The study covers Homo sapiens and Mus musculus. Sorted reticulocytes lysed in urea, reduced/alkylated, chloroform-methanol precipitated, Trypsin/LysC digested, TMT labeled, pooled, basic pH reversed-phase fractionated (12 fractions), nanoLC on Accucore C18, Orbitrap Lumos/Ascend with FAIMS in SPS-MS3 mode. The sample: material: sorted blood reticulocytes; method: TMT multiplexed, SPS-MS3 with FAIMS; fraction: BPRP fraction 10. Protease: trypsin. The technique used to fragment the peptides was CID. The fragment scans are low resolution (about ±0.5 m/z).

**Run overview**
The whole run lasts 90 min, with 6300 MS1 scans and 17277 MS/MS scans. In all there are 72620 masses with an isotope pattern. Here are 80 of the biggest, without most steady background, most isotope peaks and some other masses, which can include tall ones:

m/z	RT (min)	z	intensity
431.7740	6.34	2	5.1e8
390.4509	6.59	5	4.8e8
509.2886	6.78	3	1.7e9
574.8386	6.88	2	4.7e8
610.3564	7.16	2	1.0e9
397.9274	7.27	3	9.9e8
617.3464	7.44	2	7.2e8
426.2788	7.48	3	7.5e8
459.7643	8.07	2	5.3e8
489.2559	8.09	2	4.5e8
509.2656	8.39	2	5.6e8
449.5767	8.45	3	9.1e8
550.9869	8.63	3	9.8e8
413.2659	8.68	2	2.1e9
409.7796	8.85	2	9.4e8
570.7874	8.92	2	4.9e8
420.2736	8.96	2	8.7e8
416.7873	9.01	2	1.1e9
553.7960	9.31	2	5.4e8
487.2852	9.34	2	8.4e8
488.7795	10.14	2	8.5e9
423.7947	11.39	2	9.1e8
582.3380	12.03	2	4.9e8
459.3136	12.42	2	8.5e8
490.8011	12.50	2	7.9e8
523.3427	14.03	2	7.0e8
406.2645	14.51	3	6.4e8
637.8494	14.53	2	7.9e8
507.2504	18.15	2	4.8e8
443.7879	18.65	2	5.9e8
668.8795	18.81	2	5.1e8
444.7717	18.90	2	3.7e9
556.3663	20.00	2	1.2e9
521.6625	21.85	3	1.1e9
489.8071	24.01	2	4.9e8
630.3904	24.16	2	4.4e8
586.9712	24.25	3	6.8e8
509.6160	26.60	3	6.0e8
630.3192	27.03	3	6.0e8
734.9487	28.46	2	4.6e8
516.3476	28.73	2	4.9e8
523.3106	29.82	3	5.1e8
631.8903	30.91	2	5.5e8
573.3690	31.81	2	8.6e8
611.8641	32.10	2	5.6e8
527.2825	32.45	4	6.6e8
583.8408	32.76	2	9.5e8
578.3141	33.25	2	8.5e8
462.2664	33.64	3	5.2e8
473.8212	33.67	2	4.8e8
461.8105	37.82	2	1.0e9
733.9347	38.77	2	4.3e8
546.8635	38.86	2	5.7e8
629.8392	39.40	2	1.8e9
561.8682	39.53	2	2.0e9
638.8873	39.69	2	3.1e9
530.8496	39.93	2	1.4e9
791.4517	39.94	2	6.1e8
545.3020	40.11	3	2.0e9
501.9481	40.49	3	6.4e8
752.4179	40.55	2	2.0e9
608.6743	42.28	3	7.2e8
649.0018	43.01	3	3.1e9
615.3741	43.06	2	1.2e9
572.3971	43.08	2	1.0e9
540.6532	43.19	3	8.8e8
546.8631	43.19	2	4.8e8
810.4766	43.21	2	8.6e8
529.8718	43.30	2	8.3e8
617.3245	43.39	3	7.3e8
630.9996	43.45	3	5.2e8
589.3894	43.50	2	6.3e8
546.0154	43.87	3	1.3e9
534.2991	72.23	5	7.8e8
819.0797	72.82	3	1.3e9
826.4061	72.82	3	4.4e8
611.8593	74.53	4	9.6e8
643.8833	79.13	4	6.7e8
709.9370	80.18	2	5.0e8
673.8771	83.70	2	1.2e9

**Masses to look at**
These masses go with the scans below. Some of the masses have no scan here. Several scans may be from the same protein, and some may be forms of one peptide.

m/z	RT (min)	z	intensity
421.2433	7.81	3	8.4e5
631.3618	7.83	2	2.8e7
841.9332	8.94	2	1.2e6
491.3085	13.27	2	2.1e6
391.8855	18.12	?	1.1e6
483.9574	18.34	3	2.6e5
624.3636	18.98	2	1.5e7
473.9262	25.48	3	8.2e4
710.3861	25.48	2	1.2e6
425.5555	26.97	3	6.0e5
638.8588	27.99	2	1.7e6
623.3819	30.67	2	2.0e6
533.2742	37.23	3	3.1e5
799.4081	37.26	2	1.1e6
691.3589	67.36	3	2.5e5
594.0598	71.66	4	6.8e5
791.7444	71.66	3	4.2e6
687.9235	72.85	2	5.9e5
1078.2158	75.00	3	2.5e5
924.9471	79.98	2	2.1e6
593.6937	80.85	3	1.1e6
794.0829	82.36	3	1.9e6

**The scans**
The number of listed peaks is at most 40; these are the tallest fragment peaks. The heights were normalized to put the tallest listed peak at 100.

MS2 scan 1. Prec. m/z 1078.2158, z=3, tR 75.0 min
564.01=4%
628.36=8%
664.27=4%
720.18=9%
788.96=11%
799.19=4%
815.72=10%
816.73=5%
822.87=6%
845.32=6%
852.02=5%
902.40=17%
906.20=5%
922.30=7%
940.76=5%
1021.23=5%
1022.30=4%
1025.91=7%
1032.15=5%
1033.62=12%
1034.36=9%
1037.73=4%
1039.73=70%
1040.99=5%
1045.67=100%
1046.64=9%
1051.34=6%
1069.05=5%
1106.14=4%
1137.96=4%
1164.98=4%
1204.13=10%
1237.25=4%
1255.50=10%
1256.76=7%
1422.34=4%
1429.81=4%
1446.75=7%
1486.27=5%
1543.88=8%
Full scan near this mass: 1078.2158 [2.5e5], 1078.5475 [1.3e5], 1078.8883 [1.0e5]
Peak labels: 664.27 y6, 906.20 y8 +LE, 1021.23 y9 +D, 1255.50 b7, 628.36 b7^2, 720.18 b9^2 +PS, 788.96 b10^2 +H, 845.32 b11^2 +L, 902.40 b12^2 +N, 1429.81 b22^2, 1486.27 b23^2 +L, 1045.67 prec-H3PO4^3
Peptide: [TMT6plex]-EK[TMT6plex]PELAEPSHLNGPSS[Phospho]DLEAAFLSR
Conf.: 0.55
Could also be: [TMT6plex]-EK[TMT6plex]PELAEPSHLNGPS[Phospho]SDLEAAFLSR [0.35]
Source protein: Serine/threonine-protein kinase WNK1 (Wnk1, P83741)

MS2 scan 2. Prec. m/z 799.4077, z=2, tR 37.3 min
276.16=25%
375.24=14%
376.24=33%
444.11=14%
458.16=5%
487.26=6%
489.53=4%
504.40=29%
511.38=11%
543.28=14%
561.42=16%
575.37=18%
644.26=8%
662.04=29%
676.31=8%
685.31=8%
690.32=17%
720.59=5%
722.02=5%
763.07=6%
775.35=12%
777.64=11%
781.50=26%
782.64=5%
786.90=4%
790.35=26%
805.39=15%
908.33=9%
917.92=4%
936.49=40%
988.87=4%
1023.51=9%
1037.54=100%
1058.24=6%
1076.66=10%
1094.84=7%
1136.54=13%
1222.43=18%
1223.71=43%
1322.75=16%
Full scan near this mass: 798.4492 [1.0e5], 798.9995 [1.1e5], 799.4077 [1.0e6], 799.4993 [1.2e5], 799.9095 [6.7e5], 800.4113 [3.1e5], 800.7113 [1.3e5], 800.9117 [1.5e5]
Peak labels: 376.24 y1 +K[TMT6plex], 504.40 y2 +Q, 575.37 y3 +A, 690.32 y4 +D, 805.39 y5 +D, 936.49 y6 +M, 1037.54 y7 +T, 1136.54 y8 +V, 1223.71 y9 +S, 1322.75 y10 +V, 662.04 y10^2, 276.16 b2 +FQ, 375.24 b3 +V, 561.42 b5 +SV, 908.33 b8 +TMD, 1023.51 b9 +D, 1222.43 b11 +AQ, 487.26 y2-NH3, 444.11 b4-H2O, 543.28 b5-H2O, 644.26 b6-H2O, 775.35 b7-H2O, 1076.66 b10-H2O, 790.35 prec-H2O^2
Peptide: FQVSVTMDDAQK[TMT6plex]
Conf.: 0.99
Could also be: none
Source protein: Serine/threonine-protein kinase WNK1 (Wnk1, P83741)

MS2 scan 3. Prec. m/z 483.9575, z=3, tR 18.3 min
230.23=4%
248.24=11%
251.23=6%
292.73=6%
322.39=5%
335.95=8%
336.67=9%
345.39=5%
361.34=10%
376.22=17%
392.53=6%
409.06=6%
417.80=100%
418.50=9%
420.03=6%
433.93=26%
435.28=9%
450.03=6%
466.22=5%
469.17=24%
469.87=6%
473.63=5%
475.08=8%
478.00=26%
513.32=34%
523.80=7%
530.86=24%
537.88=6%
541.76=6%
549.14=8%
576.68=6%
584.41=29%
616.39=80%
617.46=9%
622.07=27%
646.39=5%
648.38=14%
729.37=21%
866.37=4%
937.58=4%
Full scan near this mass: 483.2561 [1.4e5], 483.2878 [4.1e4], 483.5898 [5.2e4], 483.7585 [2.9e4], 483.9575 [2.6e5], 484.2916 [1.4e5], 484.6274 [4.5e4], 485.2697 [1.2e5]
Peak labels: -
Peptide: unassigned

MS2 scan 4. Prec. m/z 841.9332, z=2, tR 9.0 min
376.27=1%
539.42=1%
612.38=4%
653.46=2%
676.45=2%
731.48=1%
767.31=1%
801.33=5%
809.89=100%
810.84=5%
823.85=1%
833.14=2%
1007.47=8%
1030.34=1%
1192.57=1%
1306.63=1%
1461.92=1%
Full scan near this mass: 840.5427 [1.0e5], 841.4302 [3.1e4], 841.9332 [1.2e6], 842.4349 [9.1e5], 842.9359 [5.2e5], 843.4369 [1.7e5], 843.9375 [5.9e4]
Peak labels: 376.27 y1 +K[TMT6plex], 539.42 y2 +Y, 653.46 y3 +N, 1007.47 y6 +PQE, 676.45 b4, 833.14 prec-H2O^2
Peptide: [TMT6plex]-M[Oxidation]NGQPQENYK[TMT6plex]
Conf.: 0.90
Could also be: none

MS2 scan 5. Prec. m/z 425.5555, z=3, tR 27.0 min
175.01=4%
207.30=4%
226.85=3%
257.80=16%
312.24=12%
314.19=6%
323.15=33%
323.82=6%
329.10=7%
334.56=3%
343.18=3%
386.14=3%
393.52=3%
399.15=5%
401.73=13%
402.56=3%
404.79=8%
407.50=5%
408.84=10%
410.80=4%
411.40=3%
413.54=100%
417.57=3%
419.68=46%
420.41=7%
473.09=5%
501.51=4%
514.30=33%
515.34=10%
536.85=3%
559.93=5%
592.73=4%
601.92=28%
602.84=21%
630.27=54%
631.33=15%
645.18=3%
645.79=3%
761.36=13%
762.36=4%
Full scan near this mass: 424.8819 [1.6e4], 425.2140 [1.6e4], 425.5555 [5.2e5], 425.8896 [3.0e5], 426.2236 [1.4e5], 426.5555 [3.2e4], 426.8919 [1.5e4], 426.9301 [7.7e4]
Peak labels: 175.01 y1 +R, 312.24 y2 +H, 413.54 y3 +T, 514.30 y4 +T, 257.80 y4^2, 645.18 y5 +M, 323.15 y5^2, 329.10 b1 +[TMT6plex]-V, 630.27 b3 +WD, 761.36 b4 +M, 419.68 prec-H2O^3, 631.33 b3 iso1, 762.36 b4 iso1
Peptide: [TMT6plex]-VWDMTTHR
Conf.: 0.99
Could also be: none
Source protein: GATOR2 complex protein WDR24 (Wdr24, Q8CFJ9)

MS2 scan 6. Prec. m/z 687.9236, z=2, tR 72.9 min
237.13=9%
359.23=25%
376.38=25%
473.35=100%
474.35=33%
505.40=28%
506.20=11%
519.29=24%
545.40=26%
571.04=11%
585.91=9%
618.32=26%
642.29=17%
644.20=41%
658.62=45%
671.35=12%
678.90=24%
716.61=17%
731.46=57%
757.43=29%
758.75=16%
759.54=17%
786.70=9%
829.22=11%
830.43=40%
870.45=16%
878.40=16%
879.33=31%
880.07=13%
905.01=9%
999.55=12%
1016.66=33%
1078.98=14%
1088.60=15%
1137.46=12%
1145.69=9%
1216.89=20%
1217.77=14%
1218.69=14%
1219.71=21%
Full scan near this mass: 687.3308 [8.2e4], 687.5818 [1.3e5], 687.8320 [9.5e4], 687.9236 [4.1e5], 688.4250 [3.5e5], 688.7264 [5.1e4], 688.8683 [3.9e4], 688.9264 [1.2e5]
Peak labels: 376.38 y1 +K[TMT6plex], 505.40 y2 +E, 618.32 y3 +L, 731.46 y4 +L, 830.43 y5 +V, 1016.66 y6 +W, 359.23 b1 +[TMT6plex]-E, 545.40 b2 +W, 644.20 b3 +V, 757.43 b4 +L, 870.45 b5 +L, 999.55 b6 +E, 678.90 prec-H2O^2
Peptide: [TMT6plex]-EWVLLEK[TMT6plex]
Conf.: 0.99
Could also be: none
Source protein: Exportin-4 (Xpo4, Q9ESJ0)

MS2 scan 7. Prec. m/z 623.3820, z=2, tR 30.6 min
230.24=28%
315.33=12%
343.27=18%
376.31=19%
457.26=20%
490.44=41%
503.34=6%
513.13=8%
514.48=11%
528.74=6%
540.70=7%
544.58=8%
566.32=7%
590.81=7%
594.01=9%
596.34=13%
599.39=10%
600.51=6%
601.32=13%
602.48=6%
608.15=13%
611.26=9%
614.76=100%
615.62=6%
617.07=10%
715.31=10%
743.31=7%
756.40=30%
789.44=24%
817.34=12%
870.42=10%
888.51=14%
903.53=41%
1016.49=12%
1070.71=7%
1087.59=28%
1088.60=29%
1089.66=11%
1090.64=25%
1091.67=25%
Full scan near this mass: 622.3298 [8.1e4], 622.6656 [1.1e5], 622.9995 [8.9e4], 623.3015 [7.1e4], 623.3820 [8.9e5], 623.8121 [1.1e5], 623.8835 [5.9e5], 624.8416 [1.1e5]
Peak labels: 376.31 y1 +K[TMT6plex], 490.44 y2 +N, 789.44 y5 +GLE, 903.53 y6 +N, 343.27 b1 +[TMT6plex]-L, 457.26 b2 +N, 514.48 b3 +G, 756.40 b5 +LE, 870.42 b6 +N, 601.32 y3-H2O, 315.33 a1, 599.39 a4, 614.76 prec-H2O^2, 602.48 y3-H2O iso1
Peptide: [TMT6plex]-LNGLENK[TMT6plex]
Conf.: 0.90
Could also be: none
Source protein: Osteopetrosis-associated transmembrane protein 1 (Ostm1, Q8BGT0)

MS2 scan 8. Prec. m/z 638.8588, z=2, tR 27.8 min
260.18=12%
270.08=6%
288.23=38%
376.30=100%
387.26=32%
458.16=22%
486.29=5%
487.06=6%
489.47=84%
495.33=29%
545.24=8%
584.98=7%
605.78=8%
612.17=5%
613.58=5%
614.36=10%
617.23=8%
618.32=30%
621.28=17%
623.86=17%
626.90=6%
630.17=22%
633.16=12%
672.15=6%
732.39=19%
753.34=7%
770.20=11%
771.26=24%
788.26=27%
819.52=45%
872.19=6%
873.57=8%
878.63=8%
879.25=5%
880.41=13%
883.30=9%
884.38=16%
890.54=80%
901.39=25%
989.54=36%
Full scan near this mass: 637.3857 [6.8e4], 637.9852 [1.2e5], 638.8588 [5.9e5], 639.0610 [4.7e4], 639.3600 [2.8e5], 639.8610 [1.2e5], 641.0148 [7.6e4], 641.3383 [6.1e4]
Peak labels: 376.30 y1 +K[TMT6plex], 489.47 y2 +I, 618.32 y3 +E, 732.39 y4 +N, 819.52 y5 +S, 890.54 y6 +A, 989.54 y7 +V, 495.33 y7^2, 288.23 b2 +TW, 387.26 b3 +V, 458.16 b4 +A, 545.24 b5 +S, 788.26 b7 +NE, 901.39 b8 +I, 486.29 y7-H2O^2, 270.08 b2-H2O, 770.20 b7-H2O, 771.26 b7-NH3, 883.30 b8-H2O, 884.38 b8-NH3, 260.18 a2, 630.17 prec-H2O^2
Peptide: TWVASNEIK[TMT6plex]
Conf.: 0.99
Could also be: none
Source protein: CCR4-NOT transcription complex subunit 3 (Cnot3, Q8K0V4)

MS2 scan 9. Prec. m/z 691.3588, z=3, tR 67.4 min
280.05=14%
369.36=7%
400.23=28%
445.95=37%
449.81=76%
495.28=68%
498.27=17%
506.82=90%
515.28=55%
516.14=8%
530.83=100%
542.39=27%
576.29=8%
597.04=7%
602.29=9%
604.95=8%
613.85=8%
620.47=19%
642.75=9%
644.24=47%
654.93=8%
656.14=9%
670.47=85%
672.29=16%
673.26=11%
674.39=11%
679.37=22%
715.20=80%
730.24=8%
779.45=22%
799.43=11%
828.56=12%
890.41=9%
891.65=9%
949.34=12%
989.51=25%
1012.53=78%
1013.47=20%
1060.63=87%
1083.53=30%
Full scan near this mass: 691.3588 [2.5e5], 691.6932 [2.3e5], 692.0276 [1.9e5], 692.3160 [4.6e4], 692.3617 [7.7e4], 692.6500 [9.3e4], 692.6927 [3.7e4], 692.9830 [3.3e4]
Peak labels: 515.28 y4, 644.24 y5 +E, 1012.53 y9, 506.82 y9^2, 1083.53 y10 +A, 542.39 y10^2, 672.29 y12^2 +C[Carbamidomethyl]V, 400.23 b2 +[TMT6plex]-VA, 602.29 b4 +AM, 730.24 b5 +Q, 890.41 b6 +C[Carbamidomethyl], 445.95 b6^2, 989.51 b7 +V, 495.28 b7^2, 1060.63 b8 +A, 530.83 b8^2, 679.37 b11^2 +PSI, 779.45 b13^2 +AE, 949.34 b16^2 +PGW, 613.85 b10-H2O^2, 670.47 b11-H2O^2, 715.20 b12^2 or y6, 516.14 y4 iso1, 1013.47 y9 iso1
Peptide: [TMT6plex]-VAAMQC[Carbamidomethyl]VAPSIAEPGWR
Conf.: 0.99
Could also be: none
Source protein: Trafficking protein particle complex subunit 9 (Trappc9, Q3U0M1)

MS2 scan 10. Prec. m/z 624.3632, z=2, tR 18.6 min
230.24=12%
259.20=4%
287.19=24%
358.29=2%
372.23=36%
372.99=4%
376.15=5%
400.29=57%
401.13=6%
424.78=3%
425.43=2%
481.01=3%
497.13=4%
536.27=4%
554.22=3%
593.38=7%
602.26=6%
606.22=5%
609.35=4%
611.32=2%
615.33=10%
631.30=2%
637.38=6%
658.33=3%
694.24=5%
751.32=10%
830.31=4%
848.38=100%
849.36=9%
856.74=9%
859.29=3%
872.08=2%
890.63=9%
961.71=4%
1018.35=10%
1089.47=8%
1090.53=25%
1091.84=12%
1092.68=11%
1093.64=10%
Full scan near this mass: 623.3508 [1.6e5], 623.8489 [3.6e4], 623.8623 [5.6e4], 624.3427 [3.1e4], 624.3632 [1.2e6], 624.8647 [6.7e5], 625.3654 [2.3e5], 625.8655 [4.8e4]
Peak labels: 637.38 y3 +TC[Carbamidomethyl]K[TMT6plex], 751.32 y5 +GG, 848.38 y6 +P, 424.78 y6^2, 287.19 b1 +[TMT6plex]-G, 400.29 b2 +L, 497.13 b3 +P, 554.22 b4 +G, 611.32 b5 +G, 358.29 y1-H2O, 830.31 y6-H2O, 593.38 b5-H2O, 259.20 a1, 372.23 a2, 615.33 prec-H2O^2, 401.13 b2 iso1, 849.36 y6 iso1
Peptide: [TMT6plex]-GLPGGTC[Carbamidomethyl]K[TMT6plex]
Conf.: 0.99
Could also be: none
Source protein: MICOS complex subunit Mic25 (Chchd6, Q91VN4)

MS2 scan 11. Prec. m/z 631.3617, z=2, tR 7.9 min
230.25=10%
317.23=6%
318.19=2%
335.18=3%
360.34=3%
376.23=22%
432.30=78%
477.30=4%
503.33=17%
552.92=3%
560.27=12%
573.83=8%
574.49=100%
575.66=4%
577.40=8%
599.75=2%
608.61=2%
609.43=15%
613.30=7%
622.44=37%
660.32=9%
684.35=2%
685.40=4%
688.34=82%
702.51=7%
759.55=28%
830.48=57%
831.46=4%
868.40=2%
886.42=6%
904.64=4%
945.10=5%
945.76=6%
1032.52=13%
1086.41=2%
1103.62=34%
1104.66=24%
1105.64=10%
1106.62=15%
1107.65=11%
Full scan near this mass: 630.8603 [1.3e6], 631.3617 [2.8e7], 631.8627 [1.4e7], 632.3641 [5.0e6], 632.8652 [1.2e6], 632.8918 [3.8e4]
Peak labels: 376.23 y1 +K[TMT6plex], 477.30 y2 +T, 574.49 y3 +P, 702.51 y4 +Q, 759.55 y5 +G, 830.48 y6 +A, 945.76 y7 +D, 317.23 b1 +[TMT6plex]-S, 432.30 b2 +D, 503.33 b3 +A, 560.27 b4 +G, 688.34 b5 +Q, 886.42 b7 +PT, 684.35 y4-H2O, 685.40 y4-NH3, 868.40 b7-H2O, 660.32 a5, 622.44 prec-H2O^2, 575.66 y3 iso1, 831.46 y6 iso1
Peptide: [TMT6plex]-SDAGQPTK[TMT6plex]
Conf.: 0.99
Could also be: none
Source protein: Serine/threonine-protein kinase WNK1 (Wnk1, P83741)

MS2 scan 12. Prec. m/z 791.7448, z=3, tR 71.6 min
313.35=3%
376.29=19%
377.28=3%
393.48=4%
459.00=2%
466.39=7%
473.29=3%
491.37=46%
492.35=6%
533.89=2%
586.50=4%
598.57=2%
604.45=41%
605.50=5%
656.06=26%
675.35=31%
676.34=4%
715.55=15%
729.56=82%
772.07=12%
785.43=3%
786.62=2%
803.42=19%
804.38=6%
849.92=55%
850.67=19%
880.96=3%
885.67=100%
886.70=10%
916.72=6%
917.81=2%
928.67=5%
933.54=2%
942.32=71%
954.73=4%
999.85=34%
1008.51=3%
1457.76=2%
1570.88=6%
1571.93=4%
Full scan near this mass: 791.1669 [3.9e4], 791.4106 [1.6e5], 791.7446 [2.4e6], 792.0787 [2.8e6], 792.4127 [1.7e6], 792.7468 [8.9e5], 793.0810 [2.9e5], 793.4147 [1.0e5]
Peak labels: 376.29 y1 +K[TMT6plex], 491.37 y2 +D, 604.45 y3 +L, 675.35 y4 +A, 803.42 y5 +Q, 916.72 y6 +I, 459.00 y6^2, 954.73 y14^2, 466.39 b2 +[TMT6plex]-HV, 533.89 b7^2, 598.57 b8^2 +E, 656.06 b9^2 +D, 1457.76 b10 +F, 729.56 b10^2, 1570.88 b11 +I, 849.92 b12^2 +Q, 885.67 b13^2 +A, 942.32 b14^2 +L, 999.85 b15^2 +D, 473.29 y2-H2O, 586.50 y3-H2O, 785.43 y5-H2O, 377.28 y1 iso1, 492.35 y2 iso1, 605.50 y3 iso1, 676.34 y4 iso1, 804.38 y5 iso1, 917.81 y6 iso1, 1571.93 b11 iso1
Peptide: [TMT6plex]-HVPC[Carbamidomethyl]VEDEDFIQALDK[TMT6plex]
Conf.: 0.99
Could also be: none
Source protein: Regulator of nonsense transcripts 2 (Upf2, A2AT37)

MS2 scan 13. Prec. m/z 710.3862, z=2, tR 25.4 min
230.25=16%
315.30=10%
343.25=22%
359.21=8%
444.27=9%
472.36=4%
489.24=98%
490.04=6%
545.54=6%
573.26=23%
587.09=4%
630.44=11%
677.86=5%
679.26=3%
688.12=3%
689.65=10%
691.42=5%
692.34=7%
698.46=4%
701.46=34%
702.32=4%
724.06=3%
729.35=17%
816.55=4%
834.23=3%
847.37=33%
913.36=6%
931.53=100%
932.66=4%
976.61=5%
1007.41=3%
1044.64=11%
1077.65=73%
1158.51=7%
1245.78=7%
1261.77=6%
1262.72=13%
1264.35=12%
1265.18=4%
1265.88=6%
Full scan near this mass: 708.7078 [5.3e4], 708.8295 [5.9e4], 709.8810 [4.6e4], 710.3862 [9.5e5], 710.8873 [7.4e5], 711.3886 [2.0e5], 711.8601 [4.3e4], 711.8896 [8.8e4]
Peak labels: 489.24 y4, 691.42 y6 +SD, 847.37 y8 +GV, 976.61 y9 +E, 1077.65 y10 +T, 343.25 b1 +[TMT6plex]-I, 444.27 b2 +T, 573.26 b3 +E, 630.44 b4 +G, 729.35 b5 +V, 816.55 b6 +S, 931.53 b7 +D, 1044.64 b8 +I, 1158.51 b9 +N, 1245.78 b10 +S, 359.21 y3-NH3, 472.36 y4-NH3, 913.36 b7-H2O, 315.30 a1, 701.46 prec-H2O^2, 932.66 b7 iso1
Peptide: [TMT6plex]-ITEGVSDINSR
Conf.: 0.99
Could also be: none
Source protein: Ubiquitin-conjugating enzyme E2 variant 3 (Uevld, Q3U1V6)

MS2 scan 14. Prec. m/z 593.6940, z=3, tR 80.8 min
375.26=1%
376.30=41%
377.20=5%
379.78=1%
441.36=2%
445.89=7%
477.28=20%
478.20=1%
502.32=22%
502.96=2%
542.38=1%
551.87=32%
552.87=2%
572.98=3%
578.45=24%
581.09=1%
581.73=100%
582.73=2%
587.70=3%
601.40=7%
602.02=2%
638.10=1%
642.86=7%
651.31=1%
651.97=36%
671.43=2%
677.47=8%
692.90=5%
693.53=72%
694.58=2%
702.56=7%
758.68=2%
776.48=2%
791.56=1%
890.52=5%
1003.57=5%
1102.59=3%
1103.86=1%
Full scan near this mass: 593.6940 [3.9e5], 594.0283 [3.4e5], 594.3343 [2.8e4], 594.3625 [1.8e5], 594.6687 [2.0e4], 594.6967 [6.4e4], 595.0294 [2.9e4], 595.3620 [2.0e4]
Peak labels: 376.30 y1 +K[TMT6plex], 477.28 y2 +T, 578.45 y3 +T, 677.47 y4 +V, 776.48 y5 +V, 890.52 b6, 1003.57 b7 +I, 502.32 b7^2, 1102.59 b8 +V, 551.87 b8^2, 601.40 b9^2 +V, 651.97 b10^2 +T, 702.56 b11^2 +T, 642.86 b10-H2O^2, 693.53 b11-H2O^2, 587.70 prec-H2O^3, 377.20 y1 iso1, 478.20 y2 iso1
Peptide: [TMT6plex]-VGFEEVIVVTTK[TMT6plex]
Conf.: 0.99
Could also be: none
Source protein: Translation initiation factor eIF2B subunit gamma (Eif2b3, B1AUN2)

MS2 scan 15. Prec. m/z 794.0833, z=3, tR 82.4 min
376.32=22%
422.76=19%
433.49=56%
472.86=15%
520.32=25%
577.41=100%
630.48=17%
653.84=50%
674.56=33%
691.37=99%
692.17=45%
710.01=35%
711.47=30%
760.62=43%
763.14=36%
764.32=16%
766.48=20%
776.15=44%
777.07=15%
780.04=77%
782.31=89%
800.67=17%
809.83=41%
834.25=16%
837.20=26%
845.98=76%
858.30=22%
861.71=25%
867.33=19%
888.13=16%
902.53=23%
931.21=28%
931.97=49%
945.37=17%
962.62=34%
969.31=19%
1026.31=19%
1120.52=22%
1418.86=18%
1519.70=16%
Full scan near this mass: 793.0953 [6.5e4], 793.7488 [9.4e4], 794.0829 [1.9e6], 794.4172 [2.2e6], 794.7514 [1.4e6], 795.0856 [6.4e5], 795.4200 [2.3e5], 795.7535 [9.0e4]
Peak labels: 376.32 y1 +K[TMT6plex], 433.49 y2 +G, 520.32 y3 +S, 577.41 y4 +G, 691.37 y5 +N, 861.71 y7 +GL, 962.62 y8 +T, 809.83 y14^2, 867.33 y15^2 +D, 969.31 y17^2 +GF, 1026.31 y18^2 +N, 763.14 b7, 1120.52 b10 +PLF, 1418.86 b13 +NAI, 710.01 b13^2, 1519.70 b14 +T, 760.62 b14^2, 902.53 b17^2 +GLN, 931.21 b18^2 +G, 800.67 y14-H2O^2, 858.30 y15-H2O^2, 780.04 b15-H2O^2, 764.32 b7 iso1
Peptide: TEVNGFDPLFNAITGLNGSGK[TMT6plex]
Conf.: 0.99
Could also be: none
Source protein: Structural maintenance of chromosomes protein 2 (Smc2, Q8CG48)

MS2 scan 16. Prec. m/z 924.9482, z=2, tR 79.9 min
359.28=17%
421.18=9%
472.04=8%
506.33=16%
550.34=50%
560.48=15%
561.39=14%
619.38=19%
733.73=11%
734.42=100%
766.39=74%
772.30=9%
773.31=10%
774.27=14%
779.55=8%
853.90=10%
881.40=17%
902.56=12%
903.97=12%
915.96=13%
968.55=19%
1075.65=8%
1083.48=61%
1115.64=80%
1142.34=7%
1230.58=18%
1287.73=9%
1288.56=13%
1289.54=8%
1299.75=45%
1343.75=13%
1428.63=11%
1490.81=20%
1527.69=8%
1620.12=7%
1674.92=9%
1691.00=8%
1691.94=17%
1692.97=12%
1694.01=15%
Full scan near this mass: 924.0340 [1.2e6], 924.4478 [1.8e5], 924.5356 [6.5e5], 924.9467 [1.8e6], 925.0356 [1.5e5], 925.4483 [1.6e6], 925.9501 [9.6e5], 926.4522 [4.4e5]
Peak labels: 421.18 y3 +VFR, 550.34 y4 +E, 766.39 y6 +TD, 881.40 y7 +D, 1115.64 y9 +FS, 1230.58 y10 +D, 1343.75 y11 +I, 1490.81 y12 +F, 359.28 b1 +[TMT6plex]-E, 506.33 b2 +F, 619.38 b3 +I, 734.42 b4 +D, 1083.48 b7 +FSD, 1299.75 b9 +TD, 1428.63 b10 +E, 1527.69 b11 +V, 1674.92 b12 +F, 968.55 b6 or y8, 915.96 prec-H2O^2
Peptide: [TMT6plex]-EFIDFSDTDEVFR
Conf.: 0.99
Could also be: none
Source protein: Exportin-4 (Xpo4, Q9ESJ0)

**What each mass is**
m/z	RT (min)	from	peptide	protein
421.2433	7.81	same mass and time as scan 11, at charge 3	[TMT6plex]-SDAGQPTK[TMT6plex]	Wnk1
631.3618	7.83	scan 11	[TMT6plex]-SDAGQPTK[TMT6plex]	Wnk1
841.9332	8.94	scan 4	[TMT6plex]-M[Oxidation]NGQPQENYK[TMT6plex]	-
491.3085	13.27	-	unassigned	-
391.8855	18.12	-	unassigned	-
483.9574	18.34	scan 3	unassigned	-
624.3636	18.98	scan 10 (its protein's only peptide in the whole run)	[TMT6plex]-GLPGGTC[Carbamidomethyl]K[TMT6plex]	Chchd6 (rests on one peptide)
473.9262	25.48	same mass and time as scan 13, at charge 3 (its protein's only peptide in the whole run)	[TMT6plex]-ITEGVSDINSR	Uevld (rests on one peptide)
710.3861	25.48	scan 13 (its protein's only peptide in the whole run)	[TMT6plex]-ITEGVSDINSR	Uevld (rests on one peptide)
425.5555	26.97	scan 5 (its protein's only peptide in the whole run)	[TMT6plex]-VWDMTTHR	Wdr24 (rests on one peptide)
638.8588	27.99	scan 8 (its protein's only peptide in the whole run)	TWVASNEIK[TMT6plex]	Cnot3 (rests on one peptide)
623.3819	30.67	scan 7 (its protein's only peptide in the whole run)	[TMT6plex]-LNGLENK[TMT6plex]	Ostm1 (rests on one peptide)
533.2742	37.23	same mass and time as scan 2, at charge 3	FQVSVTMDDAQK[TMT6plex]	Wnk1
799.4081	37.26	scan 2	FQVSVTMDDAQK[TMT6plex]	Wnk1
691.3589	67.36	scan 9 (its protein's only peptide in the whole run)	[TMT6plex]-VAAMQC[Carbamidomethyl]VAPSIAEPGWR	Trappc9 (rests on one peptide)
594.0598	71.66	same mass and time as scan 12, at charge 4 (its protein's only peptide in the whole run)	[TMT6plex]-HVPC[Carbamidomethyl]VEDEDFIQALDK[TMT6plex]	Upf2 (rests on one peptide)
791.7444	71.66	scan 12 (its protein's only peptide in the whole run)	[TMT6plex]-HVPC[Carbamidomethyl]VEDEDFIQALDK[TMT6plex]	Upf2 (rests on one peptide)
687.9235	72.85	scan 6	[TMT6plex]-EWVLLEK[TMT6plex]	Xpo4
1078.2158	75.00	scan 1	[TMT6plex]-EK[TMT6plex]PELAEPSHLNGPSS[Phospho]DLEAAFLSR (site uncertain)	Wnk1
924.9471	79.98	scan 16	[TMT6plex]-EFIDFSDTDEVFR	Xpo4
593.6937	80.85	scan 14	[TMT6plex]-VGFEEVIVVTTK[TMT6plex]	Eif2b3
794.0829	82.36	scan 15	TEVNGFDPLFNAITGLNGSGK[TMT6plex]	Smc2

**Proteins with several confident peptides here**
- Scans 1, 2 and 11: 3 peptides of Serine/threonine-protein kinase WNK1 (Wnk1, P83741). These scans cover residues 1855-1866, 1930-1937 and 1992-2016 of its 2377 residues.
- Scans 6 and 16: 2 peptides of Exportin-4 (Xpo4, Q9ESJ0). These scans cover residues 81-87 and 925-937 of its 1151 residues.